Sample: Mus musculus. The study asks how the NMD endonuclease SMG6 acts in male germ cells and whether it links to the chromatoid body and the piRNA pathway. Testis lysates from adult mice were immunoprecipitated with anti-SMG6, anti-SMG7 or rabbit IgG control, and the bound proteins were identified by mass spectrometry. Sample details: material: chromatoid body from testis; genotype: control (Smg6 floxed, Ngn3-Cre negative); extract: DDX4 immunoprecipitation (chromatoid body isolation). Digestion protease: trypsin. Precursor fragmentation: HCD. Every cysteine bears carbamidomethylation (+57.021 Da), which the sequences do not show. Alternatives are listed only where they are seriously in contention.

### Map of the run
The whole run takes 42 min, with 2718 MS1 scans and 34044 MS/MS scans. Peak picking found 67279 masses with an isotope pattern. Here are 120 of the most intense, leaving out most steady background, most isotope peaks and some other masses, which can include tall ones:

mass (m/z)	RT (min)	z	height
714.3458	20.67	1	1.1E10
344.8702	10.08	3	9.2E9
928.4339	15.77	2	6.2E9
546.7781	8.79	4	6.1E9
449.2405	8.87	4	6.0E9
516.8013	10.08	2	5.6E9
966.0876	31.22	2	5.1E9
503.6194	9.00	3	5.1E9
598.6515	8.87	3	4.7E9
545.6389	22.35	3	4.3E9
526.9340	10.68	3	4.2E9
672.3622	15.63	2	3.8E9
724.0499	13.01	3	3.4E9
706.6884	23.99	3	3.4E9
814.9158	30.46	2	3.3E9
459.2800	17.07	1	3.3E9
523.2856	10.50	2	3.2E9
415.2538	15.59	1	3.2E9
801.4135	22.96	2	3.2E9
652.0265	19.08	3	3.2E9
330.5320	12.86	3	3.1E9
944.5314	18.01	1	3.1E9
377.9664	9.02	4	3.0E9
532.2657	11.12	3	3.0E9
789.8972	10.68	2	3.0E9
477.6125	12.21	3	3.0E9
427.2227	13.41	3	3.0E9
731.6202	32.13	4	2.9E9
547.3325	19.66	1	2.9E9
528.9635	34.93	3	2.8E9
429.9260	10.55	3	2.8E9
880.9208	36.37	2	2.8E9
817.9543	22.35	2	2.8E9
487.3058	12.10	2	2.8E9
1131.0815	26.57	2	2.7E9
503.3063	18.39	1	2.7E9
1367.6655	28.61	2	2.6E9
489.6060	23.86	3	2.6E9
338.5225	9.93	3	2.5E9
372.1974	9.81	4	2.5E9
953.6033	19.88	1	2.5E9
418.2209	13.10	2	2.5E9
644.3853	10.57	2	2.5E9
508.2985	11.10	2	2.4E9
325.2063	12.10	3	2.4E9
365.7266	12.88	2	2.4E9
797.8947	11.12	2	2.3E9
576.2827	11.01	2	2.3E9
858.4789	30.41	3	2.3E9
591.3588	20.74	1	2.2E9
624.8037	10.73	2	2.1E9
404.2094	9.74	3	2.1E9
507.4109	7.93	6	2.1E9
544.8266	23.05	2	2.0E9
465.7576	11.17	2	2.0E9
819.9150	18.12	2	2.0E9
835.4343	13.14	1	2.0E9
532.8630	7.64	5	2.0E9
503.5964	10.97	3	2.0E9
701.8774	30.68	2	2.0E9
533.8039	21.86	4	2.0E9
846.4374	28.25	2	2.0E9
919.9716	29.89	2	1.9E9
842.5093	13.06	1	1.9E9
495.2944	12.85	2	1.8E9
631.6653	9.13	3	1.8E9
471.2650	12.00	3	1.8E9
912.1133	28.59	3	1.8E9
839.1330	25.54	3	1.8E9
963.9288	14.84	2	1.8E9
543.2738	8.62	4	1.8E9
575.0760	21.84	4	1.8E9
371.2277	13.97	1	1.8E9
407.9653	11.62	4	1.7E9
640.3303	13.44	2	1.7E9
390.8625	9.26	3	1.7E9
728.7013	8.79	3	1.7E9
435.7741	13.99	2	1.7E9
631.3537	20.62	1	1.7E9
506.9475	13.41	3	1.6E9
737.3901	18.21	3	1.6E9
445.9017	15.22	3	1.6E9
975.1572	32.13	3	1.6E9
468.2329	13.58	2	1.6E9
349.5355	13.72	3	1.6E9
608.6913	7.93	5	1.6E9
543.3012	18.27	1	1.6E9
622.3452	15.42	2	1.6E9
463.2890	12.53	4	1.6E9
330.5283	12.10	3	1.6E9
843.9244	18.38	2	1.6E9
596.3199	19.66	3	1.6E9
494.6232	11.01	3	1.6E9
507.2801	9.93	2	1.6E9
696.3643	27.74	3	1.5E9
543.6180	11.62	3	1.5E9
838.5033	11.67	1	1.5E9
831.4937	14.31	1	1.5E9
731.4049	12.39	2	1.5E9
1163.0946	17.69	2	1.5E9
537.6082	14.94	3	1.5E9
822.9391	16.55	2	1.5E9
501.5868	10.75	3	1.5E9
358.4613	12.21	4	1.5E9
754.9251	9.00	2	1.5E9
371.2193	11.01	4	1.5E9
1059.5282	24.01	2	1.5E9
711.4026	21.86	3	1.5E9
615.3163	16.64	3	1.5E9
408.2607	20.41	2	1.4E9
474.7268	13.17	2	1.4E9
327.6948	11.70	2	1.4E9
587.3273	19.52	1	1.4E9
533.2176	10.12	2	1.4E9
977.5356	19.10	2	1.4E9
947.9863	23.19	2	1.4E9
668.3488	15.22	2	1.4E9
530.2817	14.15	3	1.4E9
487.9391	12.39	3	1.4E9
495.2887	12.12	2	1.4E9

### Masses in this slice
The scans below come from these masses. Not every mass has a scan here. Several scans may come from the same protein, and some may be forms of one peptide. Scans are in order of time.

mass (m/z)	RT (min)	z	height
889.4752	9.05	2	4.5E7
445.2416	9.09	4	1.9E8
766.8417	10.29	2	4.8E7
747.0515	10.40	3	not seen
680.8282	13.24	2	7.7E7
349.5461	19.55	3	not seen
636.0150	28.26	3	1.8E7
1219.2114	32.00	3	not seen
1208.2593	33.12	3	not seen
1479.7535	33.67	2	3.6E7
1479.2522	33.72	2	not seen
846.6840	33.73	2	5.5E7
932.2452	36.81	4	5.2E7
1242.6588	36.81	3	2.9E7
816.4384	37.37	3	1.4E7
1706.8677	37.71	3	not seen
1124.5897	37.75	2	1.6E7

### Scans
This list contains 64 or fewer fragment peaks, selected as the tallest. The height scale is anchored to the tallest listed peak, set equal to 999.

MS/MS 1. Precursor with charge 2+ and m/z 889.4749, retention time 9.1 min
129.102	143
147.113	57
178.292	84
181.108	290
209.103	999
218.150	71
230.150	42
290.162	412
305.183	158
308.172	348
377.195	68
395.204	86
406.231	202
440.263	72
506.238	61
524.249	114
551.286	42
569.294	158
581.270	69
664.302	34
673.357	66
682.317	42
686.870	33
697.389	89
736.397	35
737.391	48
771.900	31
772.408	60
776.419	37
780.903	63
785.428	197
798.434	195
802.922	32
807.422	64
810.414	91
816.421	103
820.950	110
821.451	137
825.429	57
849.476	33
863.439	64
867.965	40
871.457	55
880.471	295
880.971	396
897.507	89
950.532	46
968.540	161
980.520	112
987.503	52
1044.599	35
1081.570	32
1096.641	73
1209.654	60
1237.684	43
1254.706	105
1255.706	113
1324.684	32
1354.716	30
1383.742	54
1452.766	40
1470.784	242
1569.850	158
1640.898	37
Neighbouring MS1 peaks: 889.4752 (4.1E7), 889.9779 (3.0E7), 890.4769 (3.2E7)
Ions assigned:
| m/z | ion |
|---|---|
| 147.113 | y1 +K |
| 218.150 | y2 +A |
| 305.183 | y3 +S |
| 406.231 | y4 +T |
| 569.294 | y5 +Y |
| 697.389 | y6 +K |
| 798.434 | y7 +T |
| 897.507 | y8 +V |
| 968.540 | y9 +A |
| 1096.641 | y10 +K |
| 1254.706 | y12 +GT |
| 1383.742 | y13 +E |
| 1470.784 | y14 +S |
| 1569.850 | y15 +V |
| 785.428 | y15++ |
| 1640.898 | y16 +A |
| 820.950 | y16++ |
| 209.103 | b2 +HA |
| 308.172 | b3 +V |
| 395.204 | b4 +S |
| 524.249 | b5 +E |
| 581.270 | b6 +G |
| 682.317 | b7 +T |
| 810.414 | b8 +K |
| 980.520 | b10 +AV |
| 1081.570 | b11 +T |
| 1209.654 | b12 +K |
| 686.870 | b13++ +Y |
| 737.391 | b14++ +T |
| 780.903 | b15++ +S |
| 816.421 | b16++ +A |
| 129.102 | y1-H2O |
| 551.286 | y5-H2O |
| 950.532 | y9-H2O |
| 1237.684 | y12-NH3 |
| 1452.766 | y14-H2O |
| 776.419 | y15-H2O++ |
| 290.162 | b3-H2O |
| 377.195 | b4-H2O |
| 506.238 | b5-H2O |
| 664.302 | b7-H2O |
| 863.439 | b9-H2O |
| 1354.716 | b13-H2O |
| 771.900 | b15-H2O++ |
| 807.422 | b16-H2O++ |
| 181.108 | a2 |
| 880.471 | precursor-H2O++ |
| 880.971 | precursor-NH3++ |
| 230.150 | int TK |
| 821.451 | y16++ M+1 |
| 1255.706 | y12 M+1 |
Match: HAVSEGTKAVTKYTSAK (secure)

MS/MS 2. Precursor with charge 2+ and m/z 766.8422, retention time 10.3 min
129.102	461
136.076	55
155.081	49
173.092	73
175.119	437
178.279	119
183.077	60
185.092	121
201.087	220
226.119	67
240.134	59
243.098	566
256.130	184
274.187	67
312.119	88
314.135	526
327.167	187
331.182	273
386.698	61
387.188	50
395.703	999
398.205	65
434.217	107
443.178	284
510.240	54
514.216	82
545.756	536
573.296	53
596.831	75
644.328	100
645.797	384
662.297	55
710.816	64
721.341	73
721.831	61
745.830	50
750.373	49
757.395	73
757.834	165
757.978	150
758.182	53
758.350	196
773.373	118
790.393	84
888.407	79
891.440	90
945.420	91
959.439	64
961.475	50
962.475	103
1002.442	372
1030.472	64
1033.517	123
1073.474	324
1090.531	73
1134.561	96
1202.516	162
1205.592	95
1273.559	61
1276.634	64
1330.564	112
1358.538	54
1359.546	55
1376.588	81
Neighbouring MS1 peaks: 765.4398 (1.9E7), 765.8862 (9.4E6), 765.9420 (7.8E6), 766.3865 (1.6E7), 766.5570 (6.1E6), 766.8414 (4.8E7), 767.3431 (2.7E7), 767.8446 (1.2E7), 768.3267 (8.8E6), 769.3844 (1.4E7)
Ions assigned:
| m/z | ion |
|---|---|
| 175.119 | y1 +R |
| 274.187 | y2 +V |
| 434.217 | y3 +C |
| 790.393 | y6 +EAR |
| 510.240 | y9++ +GGD |
| 545.756 | y10++ +A |
| 645.797 | y12++ +AE |
| 243.098 | b2 +(+42.01)-AE |
| 314.135 | b3 +A |
| 443.178 | b4 +E |
| 514.216 | b5 +A |
| 573.296 | y4-NH3 |
| 644.328 | y5-NH3 |
| 773.373 | y6-NH3 |
| 888.407 | y7-NH3 |
| 945.420 | y8-NH3 |
| 1002.442 | y9-NH3 |
| 1073.474 | y10-NH3 |
| 1202.516 | y11-NH3 |
| 1273.559 | y12-NH3 |
| 757.834 | precursor-H2O++ |
| 173.092 | int EA-CO |
| 183.077 | int EA-H2O |
| 201.087 | int EA |
Match: (+42.01)-AEAEAGGDEARCVR (secure)

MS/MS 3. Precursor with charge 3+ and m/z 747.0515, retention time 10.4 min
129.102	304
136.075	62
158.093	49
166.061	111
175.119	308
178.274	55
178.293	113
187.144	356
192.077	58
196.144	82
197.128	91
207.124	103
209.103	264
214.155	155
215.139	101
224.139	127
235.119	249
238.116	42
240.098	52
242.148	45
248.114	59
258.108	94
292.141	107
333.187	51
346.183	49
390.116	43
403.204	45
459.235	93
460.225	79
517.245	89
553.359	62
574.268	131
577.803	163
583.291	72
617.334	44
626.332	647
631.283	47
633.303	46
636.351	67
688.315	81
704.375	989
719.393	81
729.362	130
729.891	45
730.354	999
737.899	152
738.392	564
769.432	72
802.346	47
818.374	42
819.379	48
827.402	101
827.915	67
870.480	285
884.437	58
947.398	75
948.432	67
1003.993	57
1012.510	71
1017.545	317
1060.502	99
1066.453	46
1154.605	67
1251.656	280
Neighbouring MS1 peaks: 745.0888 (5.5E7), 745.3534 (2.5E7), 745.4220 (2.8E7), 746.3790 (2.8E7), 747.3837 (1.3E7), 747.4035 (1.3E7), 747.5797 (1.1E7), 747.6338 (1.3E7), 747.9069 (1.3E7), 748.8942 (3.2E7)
Ions assigned:
| m/z | ion |
|---|---|
| 175.119 | y1 +R |
| 818.374 | y6 |
| 947.398 | y7 +E |
| 1060.502 | y8 +I |
| 827.402 | y13++ |
| 1012.510 | y16++ +EQI |
| 215.139 | b2 +TI |
| 158.093 | y1-NH3 |
| 1003.993 | y16-NH3++ |
| 197.128 | b2-H2O |
| 704.375 | b6-H2O |
| 187.144 | a2 |
| 819.379 | y6 M+1 |
Match: TIEQIHKEAKIEEQEEQR selected as M+1 (favoured)

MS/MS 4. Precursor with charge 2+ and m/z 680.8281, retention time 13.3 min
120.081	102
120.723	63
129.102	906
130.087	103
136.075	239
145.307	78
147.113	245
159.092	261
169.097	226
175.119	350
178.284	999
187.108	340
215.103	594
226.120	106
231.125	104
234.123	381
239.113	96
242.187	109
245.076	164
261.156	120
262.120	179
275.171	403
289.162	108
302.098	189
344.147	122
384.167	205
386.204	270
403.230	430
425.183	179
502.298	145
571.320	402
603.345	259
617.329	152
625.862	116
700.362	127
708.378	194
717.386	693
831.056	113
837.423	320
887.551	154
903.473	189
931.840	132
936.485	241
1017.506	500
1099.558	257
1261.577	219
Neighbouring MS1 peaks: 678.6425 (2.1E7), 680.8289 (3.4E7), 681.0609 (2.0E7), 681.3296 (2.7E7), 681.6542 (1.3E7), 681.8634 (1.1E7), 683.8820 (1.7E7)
Ions assigned:
| m/z | ion |
|---|---|
| 147.113 | y1 +K |
| 275.171 | y3 +GA |
| 403.230 | y4 +Q |
| 502.298 | y5 +V |
| 603.345 | y6 +T |
| 717.386 | y7 +N |
| 903.473 | y8 +W |
| 1017.506 | y10 +GG |
| 1261.577 | y12 +DE |
| 215.103 | b2 +VD |
| 344.147 | b3 +E |
| 129.102 | y1-H2O |
| 130.087 | y1-NH3 |
| 386.204 | y4-NH3 |
| 700.362 | y7-NH3 |
| 187.108 | a2 |
| 245.076 | int DE |
| 302.098 | int DEG |
| 159.092 | imm W |
Match: VDEGGWNTVQGAK (secure)
Likely also present: NFYVEHPEVAR/2 at m/z 680.84, with y1 175.119, b2 262.120, b3 425.183, y5 571.320, y6 708.378, y7 837.423, y8 936.485, y9 1099.558

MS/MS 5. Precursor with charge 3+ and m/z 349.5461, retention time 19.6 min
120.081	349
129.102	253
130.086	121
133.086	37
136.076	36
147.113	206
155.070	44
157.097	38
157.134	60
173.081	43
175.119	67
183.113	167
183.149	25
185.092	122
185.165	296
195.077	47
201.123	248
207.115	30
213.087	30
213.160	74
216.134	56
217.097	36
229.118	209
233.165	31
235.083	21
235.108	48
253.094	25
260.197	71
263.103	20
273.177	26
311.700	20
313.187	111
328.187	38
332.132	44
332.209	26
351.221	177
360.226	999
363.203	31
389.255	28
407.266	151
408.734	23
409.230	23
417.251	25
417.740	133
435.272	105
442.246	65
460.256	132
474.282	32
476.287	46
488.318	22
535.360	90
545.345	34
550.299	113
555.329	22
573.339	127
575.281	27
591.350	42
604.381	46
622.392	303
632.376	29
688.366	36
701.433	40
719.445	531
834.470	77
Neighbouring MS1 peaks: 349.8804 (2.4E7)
Ions assigned:
| m/z | ion |
|---|---|
| 147.113 | y1 +K |
| 260.197 | y2 +L |
| 407.266 | y3 +F |
| 535.360 | y4 +K |
| 622.392 | y5 +S |
| 311.700 | y5++ |
| 719.445 | y6 +P |
| 360.226 | y6++ |
| 834.470 | y7 +D |
| 417.740 | y7++ |
| 474.282 | y8++ +L |
| 213.160 | b2 +VL |
| 328.187 | b3 +D |
| 129.102 | y1-H2O |
| 130.086 | y1-NH3 |
| 389.255 | y3-H2O |
| 604.381 | y5-H2O |
| 701.433 | y6-H2O |
| 351.221 | y6-H2O++ |
| 408.734 | y7-H2O++ |
| 409.230 | y7-NH3++ |
| 442.246 | b8-NH3++ |
| 185.165 | a2 |
| 157.097 | int PS-CO |
| 185.092 | int PS |
| 201.123 | int LD-CO |
| 213.087 | int DP |
| 216.134 | int SK |
| 229.118 | int LD |
| 313.187 | int PSK |
| 363.203 | int SKF |
| 460.256 | int PSKF |
| 476.287 | int SKFL |
| 573.339 | int PSKFL |
| 120.081 | imm F |
Match: VLDPSKFLK (secure)

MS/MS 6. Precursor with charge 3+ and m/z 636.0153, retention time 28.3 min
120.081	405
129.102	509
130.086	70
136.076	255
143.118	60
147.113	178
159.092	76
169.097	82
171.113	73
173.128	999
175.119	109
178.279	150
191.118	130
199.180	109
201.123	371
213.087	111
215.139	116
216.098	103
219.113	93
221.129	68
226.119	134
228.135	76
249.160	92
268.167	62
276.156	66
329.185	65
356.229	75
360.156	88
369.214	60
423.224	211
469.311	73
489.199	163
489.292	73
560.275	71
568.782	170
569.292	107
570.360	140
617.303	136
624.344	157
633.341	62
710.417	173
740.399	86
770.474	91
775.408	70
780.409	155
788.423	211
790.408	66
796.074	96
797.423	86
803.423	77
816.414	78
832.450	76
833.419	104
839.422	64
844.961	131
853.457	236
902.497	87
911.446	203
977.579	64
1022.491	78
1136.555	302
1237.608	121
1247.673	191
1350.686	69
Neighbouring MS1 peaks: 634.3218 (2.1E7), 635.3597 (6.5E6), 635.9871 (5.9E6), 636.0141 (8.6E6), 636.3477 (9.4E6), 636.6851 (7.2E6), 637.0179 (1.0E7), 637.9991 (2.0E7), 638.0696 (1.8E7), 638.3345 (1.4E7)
Ions assigned:
| m/z | ion |
|---|---|
| 147.113 | y1 +K |
| 633.341 | y5 |
| 780.409 | y6 +F |
| 911.446 | y7 +M |
| 1136.555 | y9 +PQ |
| 568.782 | y9++ |
| 1237.608 | y10 +T |
| 1350.686 | y11 +L |
| 853.457 | y14++ +LNK |
| 201.123 | b2 +SI |
| 770.474 | b7 |
| 129.102 | y1-H2O |
| 130.086 | y1-NH3 |
| 1022.491 | y8-NH3 |
| 560.275 | y9-NH3++ |
| 977.579 | b9-H2O |
| 489.292 | b9-H2O++ |
| 173.128 | a2 |
| 215.139 | int LT |
| 226.119 | int PQ |
| 228.135 | int LN |
| 356.229 | int LNK |
| 469.311 | int ILNK |
| 120.081 | imm F |
Match: SILNKLTPQMFNQLMK (secure)

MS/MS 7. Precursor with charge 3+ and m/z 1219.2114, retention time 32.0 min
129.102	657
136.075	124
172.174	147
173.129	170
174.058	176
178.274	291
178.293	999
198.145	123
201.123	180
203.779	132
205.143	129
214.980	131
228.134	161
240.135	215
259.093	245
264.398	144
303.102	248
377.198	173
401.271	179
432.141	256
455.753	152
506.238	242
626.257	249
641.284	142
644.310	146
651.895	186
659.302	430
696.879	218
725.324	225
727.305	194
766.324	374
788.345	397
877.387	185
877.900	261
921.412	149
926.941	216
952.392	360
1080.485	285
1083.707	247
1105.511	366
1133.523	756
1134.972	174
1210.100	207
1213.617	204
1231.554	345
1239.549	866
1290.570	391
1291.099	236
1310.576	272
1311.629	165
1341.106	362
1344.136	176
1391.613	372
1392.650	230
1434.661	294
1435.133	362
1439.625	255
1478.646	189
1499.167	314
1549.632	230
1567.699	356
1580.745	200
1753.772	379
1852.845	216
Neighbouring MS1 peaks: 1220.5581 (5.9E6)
Ions assigned:
| m/z | ion |
|---|---|
| 377.198 | y3 +AMR |
| 506.238 | y4 +E |
| 766.324 | y6 +ME |
| 952.392 | y7 +W |
| 1080.485 | y8 +K |
| 1310.576 | y10 +TE |
| 1439.625 | y11 +E |
| 1567.699 | y12 +Q |
| 1753.772 | y14 +SV |
| 877.387 | y14++ |
| 1852.845 | y15 +V |
| 926.941 | y15++ |
| 1133.523 | y19++ |
| 1239.549 | y21++ +PD |
| 1434.661 | y25++ |
| 1499.167 | y26++ +E |
| 174.058 | b1 +(+42.01)-M |
| 303.102 | b2 +E |
| 432.141 | b3 +E |
| 659.302 | b5 +KV |
| 788.345 | b6 +E |
| 641.284 | b5-H2O |
| 228.134 | int VQ |
| 259.093 | int EE |
| 626.257 | int PDGPCV |
Match: (+42.01)-MEEKVESTTTPDGPCVVSVQETEKWMEEAMR (secure)

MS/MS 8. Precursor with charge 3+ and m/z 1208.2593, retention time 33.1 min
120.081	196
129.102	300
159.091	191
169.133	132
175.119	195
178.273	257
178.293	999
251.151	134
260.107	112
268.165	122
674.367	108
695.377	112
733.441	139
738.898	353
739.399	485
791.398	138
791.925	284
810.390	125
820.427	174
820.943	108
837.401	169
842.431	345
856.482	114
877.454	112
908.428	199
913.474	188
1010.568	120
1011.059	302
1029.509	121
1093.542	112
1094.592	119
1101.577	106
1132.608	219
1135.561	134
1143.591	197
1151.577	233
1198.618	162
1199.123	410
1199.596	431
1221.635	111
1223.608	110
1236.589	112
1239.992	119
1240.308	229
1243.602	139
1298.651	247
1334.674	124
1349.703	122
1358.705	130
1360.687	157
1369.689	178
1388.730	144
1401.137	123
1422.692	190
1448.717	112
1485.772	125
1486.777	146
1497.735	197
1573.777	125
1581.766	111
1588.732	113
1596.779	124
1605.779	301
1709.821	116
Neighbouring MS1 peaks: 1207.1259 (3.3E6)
Ions assigned:
| m/z | ion |
|---|---|
| 837.401 | y8 |
| 908.428 | y9 +A |
| 1135.561 | y11 +NI |
| 1236.589 | y12 +T |
| 1349.703 | y13 +L |
| 1243.602 | b22++ |
| 129.102 | y1-H2O |
| 1709.821 | b15-H2O |
| 120.081 | imm F |
| 159.091 | imm W |
Match: FVSFLGKTDCSPIQFESAWALTNIASGTSEQTK selected as M+2 (uncertain)

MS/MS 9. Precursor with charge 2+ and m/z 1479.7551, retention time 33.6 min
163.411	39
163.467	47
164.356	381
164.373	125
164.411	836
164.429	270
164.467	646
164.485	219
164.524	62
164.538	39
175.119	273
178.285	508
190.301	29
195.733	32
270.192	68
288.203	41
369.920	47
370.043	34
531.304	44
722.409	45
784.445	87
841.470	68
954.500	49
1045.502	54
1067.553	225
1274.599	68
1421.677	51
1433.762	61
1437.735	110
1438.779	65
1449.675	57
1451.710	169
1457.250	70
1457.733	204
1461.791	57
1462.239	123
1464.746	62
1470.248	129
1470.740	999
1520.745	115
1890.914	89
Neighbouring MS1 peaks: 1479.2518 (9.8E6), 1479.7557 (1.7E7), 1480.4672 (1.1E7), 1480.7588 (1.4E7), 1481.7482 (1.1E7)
Ions assigned:
| m/z | ion |
|---|---|
| 175.119 | y1 +R |
| 288.203 | y2 +L |
| 722.409 | y6 |
| 1045.502 | y8 +YC |
| 1274.599 | y11 +GTA |
| 1421.677 | y12 +F |
| 1520.745 | y13 +V |
| 1890.914 | y17 |
| 270.192 | b2 +RL |
| 531.304 | b5 +GFG |
| 784.445 | b8 +GPV |
| 841.470 | b9 +G |
| 1067.553 | b11 +PE |
| 1437.735 | b15 |
| 1470.248 | precursor-H2O++ |
| 1470.740 | precursor-NH3++ |
Match: RLGFGGPVGPEAGLEVFGTAYCSALYLR selected as M+1 (probable)

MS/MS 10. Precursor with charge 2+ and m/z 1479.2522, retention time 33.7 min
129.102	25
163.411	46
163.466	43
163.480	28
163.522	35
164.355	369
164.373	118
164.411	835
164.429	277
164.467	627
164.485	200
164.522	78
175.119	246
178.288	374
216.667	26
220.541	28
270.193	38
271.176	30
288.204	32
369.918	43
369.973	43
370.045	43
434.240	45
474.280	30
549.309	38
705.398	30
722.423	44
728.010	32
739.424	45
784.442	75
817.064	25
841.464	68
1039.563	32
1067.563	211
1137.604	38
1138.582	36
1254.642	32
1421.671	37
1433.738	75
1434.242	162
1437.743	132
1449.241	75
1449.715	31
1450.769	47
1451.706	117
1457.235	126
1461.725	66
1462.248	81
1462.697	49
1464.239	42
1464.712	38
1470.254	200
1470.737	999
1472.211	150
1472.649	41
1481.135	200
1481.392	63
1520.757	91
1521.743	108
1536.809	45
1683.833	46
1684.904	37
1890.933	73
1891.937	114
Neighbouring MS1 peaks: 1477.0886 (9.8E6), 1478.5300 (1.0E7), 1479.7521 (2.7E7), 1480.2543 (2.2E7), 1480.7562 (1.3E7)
Ions assigned:
| m/z | ion |
|---|---|
| 175.119 | y1 +R |
| 288.204 | y2 +L |
| 722.423 | y6 |
| 1421.671 | y12 |
| 1520.757 | y13 +V |
| 1890.933 | y17 |
| 270.193 | b2 +RL |
| 474.280 | b4 +GF |
| 784.442 | b8 |
| 841.464 | b9 +G |
| 1067.563 | b11 +PE |
| 1138.582 | b12 +A |
| 1437.743 | b15 +GLE |
| 1536.809 | b16 +V |
| 271.176 | y2-NH3 |
| 434.240 | y3-NH3 |
| 705.398 | y6-NH3 |
| 1039.563 | a11 |
| 1470.254 | precursor-H2O++ |
| 1470.737 | precursor-NH3++ |
| 1891.937 | y17 M+1 |
Match: RLGFGGPVGPEAGLEVFGTAYCSALYLR (probable)

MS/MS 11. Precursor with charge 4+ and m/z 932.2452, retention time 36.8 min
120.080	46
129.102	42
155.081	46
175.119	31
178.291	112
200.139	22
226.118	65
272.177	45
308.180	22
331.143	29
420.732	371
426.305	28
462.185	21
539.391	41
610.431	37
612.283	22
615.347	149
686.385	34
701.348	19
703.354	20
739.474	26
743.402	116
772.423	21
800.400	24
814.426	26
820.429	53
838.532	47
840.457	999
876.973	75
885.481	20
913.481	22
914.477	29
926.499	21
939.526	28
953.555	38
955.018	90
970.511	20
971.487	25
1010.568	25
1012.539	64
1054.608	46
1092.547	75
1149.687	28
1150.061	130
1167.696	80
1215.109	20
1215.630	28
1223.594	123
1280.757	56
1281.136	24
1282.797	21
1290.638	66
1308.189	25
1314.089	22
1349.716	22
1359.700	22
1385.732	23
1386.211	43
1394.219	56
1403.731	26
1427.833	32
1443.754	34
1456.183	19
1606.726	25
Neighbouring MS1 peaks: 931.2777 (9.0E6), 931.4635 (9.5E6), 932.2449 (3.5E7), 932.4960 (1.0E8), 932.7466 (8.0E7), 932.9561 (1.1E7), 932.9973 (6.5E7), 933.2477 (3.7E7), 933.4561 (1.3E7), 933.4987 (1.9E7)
Ions assigned:
| m/z | ion |
|---|---|
| 175.119 | y1 +R |
| 615.347 | y5 |
| 308.180 | y5++ |
| 686.385 | y6 +A |
| 743.402 | y7 +G |
| 840.457 | y8 +P |
| 420.732 | y8++ |
| 939.526 | y9 +V |
| 1010.568 | y10 +A |
| 820.429 | y15++ |
| 876.973 | y16++ +L |
| 926.499 | y17++ +V |
| 955.018 | y18++ +G |
| 1012.539 | y19++ +D |
| 1092.547 | y20++ +C |
| 1150.061 | y21++ +D |
| 1223.594 | y22++ +F |
| 200.139 | b2 +AK |
| 426.305 | b4 +LL |
| 539.391 | b5 +L |
| 610.431 | b6 +A |
| 739.474 | b7 +E |
| 838.532 | b8 +V |
| 953.555 | b9 +D |
| 1054.608 | b10 +T |
| 1167.696 | b11 +L |
| 1427.833 | b13 +LF |
| 1308.189 | b23++ |
| 1394.219 | b25++ +TA |
| 1443.754 | b26++ +V |
| 1149.687 | b11-H2O |
| 1349.716 | b24-H2O++ |
| 155.081 | int PG |
| 226.118 | int PGA |
| 120.080 | imm F |
Match: AKLLLAEVDTLLFDCDGVLWRGETAVPGAPETLR (secure)

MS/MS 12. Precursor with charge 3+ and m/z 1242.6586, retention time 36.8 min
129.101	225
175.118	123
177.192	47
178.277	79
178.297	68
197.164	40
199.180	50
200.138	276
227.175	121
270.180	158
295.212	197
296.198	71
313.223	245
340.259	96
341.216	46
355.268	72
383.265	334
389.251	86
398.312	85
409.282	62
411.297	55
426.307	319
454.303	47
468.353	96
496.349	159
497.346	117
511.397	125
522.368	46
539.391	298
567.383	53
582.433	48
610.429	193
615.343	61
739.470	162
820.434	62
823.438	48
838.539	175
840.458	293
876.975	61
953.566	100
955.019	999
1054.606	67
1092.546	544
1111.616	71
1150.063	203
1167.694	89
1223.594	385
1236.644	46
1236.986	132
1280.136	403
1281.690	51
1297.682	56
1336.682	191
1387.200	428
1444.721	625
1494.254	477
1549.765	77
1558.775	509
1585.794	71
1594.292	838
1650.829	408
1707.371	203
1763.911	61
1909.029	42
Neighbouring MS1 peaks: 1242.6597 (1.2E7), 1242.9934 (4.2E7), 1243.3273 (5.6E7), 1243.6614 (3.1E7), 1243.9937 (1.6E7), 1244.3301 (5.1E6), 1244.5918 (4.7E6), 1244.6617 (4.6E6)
Same neutral mass as scan 11, at another charge and at about the same time. Shared peaks include scan 11's y5, y8, y15++, y16++, y18++, y20++, y21++ and y22++.
Ions assigned:
| m/z | ion |
|---|---|
| 175.118 | y1 +R |
| 389.251 | y3 +TL |
| 615.343 | y5 +PE |
| 840.458 | y8 +PGA |
| 1111.616 | y11 +TAV |
| 1297.682 | y13 +GE |
| 820.434 | y15++ +WR |
| 876.975 | y16++ +L |
| 1909.029 | y18 +GV |
| 955.019 | y18++ |
| 1092.546 | y20++ +CD |
| 1150.063 | y21++ +D |
| 1223.594 | y22++ +F |
| 1280.136 | y23++ +L |
| 1336.682 | y24++ +L |
| 1387.200 | y25++ +T |
| 1444.721 | y26++ +D |
| 1494.254 | y27++ +V |
| 1558.775 | y28++ +E |
| 1594.292 | y29++ +A |
| 1650.829 | y30++ +L |
| 1707.371 | y31++ +L |
| 1763.911 | y32++ +L |
| 200.138 | b2 +AK |
| 313.223 | b3 +L |
| 426.307 | b4 +L |
| 539.391 | b5 +L |
| 610.429 | b6 +A |
| 739.470 | b7 +E |
| 838.539 | b8 +V |
| 953.566 | b9 +D |
| 1054.606 | b10 +T |
| 1167.694 | b11 +L |
| 823.438 | y8-NH3 |
| 1549.765 | y28-H2O++ |
| 295.212 | b3-H2O |
| 296.198 | b3-NH3 |
| 409.282 | b4-NH3 |
| 522.368 | b5-NH3 |
| 398.312 | a4 |
| 511.397 | a5 |
| 582.433 | a6 |
| 1236.644 | precursor-H2O+++ |
| 1236.986 | precursor-NH3+++ |
| 199.180 | int LL-CO |
| 227.175 | int LL |
| 270.180 | int GVL |
| 340.259 | int LLL |
| 355.268 | int KLL |
| 411.297 | int LLLA |
| 468.353 | int KLLL |
Match: AKLLLAEVDTLLFDCDGVLWRGETAVPGAPETLR (secure)

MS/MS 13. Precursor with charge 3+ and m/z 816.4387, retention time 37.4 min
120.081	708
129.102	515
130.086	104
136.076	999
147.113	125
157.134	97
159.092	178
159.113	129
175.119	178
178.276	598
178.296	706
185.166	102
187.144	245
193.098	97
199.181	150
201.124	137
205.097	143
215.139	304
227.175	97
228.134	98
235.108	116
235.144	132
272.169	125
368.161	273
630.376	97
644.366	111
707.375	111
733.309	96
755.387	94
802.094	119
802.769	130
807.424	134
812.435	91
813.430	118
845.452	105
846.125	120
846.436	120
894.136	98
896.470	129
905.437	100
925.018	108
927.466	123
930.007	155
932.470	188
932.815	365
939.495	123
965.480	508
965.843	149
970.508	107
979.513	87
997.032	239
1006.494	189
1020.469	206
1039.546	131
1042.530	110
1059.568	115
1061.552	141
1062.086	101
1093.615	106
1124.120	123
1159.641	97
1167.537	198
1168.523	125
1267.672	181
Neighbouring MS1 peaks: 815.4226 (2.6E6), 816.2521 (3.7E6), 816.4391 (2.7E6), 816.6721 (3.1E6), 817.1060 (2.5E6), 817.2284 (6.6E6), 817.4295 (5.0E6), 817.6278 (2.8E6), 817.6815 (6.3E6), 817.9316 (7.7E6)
Ions assigned:
| m/z | ion |
|---|---|
| 175.119 | y1 +R |
| 630.376 | y5 |
| 905.437 | y7 +CD |
| 1020.469 | y8 +D |
| 1167.537 | y9 +F |
| 120.081 | imm F |
| 159.092 | imm W |
Match: AKLLLAEVDTLLFDCDGVLWR (probable)

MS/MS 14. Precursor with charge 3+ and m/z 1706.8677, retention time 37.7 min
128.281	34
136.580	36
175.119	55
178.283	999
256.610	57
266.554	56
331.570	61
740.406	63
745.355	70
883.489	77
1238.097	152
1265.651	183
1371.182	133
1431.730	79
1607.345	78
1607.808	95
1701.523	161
Ions assigned: no ion series assigned
Match: none found

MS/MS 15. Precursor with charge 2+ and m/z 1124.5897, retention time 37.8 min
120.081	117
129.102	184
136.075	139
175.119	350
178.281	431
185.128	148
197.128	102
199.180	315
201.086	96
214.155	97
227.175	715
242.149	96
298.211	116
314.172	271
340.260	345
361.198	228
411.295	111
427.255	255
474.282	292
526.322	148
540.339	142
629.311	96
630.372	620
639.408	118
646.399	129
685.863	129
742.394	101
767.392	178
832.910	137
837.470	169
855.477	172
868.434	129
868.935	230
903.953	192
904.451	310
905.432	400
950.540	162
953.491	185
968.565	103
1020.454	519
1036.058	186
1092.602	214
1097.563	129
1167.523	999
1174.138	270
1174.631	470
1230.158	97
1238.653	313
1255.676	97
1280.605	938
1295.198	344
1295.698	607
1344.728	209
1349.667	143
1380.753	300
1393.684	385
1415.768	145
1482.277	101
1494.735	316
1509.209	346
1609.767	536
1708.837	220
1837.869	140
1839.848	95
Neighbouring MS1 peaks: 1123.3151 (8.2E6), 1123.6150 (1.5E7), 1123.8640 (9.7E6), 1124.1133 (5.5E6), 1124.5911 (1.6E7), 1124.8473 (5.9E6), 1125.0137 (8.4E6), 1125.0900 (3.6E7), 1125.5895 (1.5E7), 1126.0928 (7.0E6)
Relative to scan 13, the neutral mass is about 199.13 Da lighter. The peaks in common include that scan's y1, y5, y7, y8 and y9.
Ions assigned:
| m/z | ion |
|---|---|
| 175.119 | y1 +R |
| 361.198 | y2 +W |
| 474.282 | y3 +L |
| 630.372 | y5 +GV |
| 905.432 | y7 +CD |
| 1020.454 | y8 +D |
| 1167.523 | y9 +F |
| 1280.605 | y10 +L |
| 1393.684 | y11 +L |
| 1494.735 | y12 +T |
| 1609.767 | y13 +D |
| 1708.837 | y14 +V |
| 1837.869 | y15 +E |
| 227.175 | b2 +LL |
| 340.260 | b3 +L |
| 411.295 | b4 +A |
| 540.339 | b5 +E |
| 639.408 | b6 +V |
| 855.477 | b8 +DT |
| 968.565 | b9 +L |
| 837.470 | b8-H2O |
| 199.180 | a2 |
| 185.128 | int LA |
| 201.086 | int AE |
| 298.211 | int LLA |
| 314.172 | int LAE |
| 427.255 | int LLAE |
| 120.081 | imm F |
Match: LLLAEVDTLLFDCDGVLWR (secure)

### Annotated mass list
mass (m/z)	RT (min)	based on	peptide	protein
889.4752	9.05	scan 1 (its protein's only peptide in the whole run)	HAVSEGTKAVTKYTSAK	H2bc12 (or a close relative) (rests on one peptide)
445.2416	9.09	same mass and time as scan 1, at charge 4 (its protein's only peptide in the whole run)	HAVSEGTKAVTKYTSAK	H2bc12 (or a close relative) (rests on one peptide)
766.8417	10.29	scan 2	(+42.01)-AEAEAGGDEARCVR	Pgp
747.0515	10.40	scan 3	TIEQIHKEAKIEEQEEQR selected as M+1 (uncertain)	Eif4g3, if the peptide is right
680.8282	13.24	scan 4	VDEGGWNTVQGAK	Eif4g3
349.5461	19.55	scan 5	VLDPSKFLK	Eif4g3
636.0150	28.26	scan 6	SILNKLTPQMFNQLMK	Eif4g3
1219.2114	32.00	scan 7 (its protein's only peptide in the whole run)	(+42.01)-MEEKVESTTTPDGPCVVSVQETEKWMEEAMR	Adat2 (rests on one peptide)
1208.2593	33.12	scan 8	FVSFLGKTDCSPIQFESAWALTNIASGTSEQTK selected as M+2 (uncertain)	Kpna2, if the peptide is right
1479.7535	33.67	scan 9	RLGFGGPVGPEAGLEVFGTAYCSALYLR selected as M+1	Pgp
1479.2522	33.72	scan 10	RLGFGGPVGPEAGLEVFGTAYCSALYLR	Pgp
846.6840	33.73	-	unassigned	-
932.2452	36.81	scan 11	AKLLLAEVDTLLFDCDGVLWRGETAVPGAPETLR	Pgp
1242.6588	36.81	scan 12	AKLLLAEVDTLLFDCDGVLWRGETAVPGAPETLR	Pgp
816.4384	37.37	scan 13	AKLLLAEVDTLLFDCDGVLWR	Pgp
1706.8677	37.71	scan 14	unassigned	-
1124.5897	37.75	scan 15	LLLAEVDTLLFDCDGVLWR	Pgp

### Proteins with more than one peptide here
- Scans 2, 9, 10, 11, 12, 13 and 15: 5 peptides of Glycerol-3-phosphate phosphatase (Pgp, Q8CHP8). These scans cover residues 2-15, 21-54 and 83-110 of its 321 residues.
- Scans 4, 5 and 6: 3 peptides of Eukaryotic translation initiation factor 4 gamma 3 (Eif4g3, Q80XI3). These scans cover residues 755-770, 1025-1037 and 1041-1049 of its 1579 residues. Scan 3 may belong here too.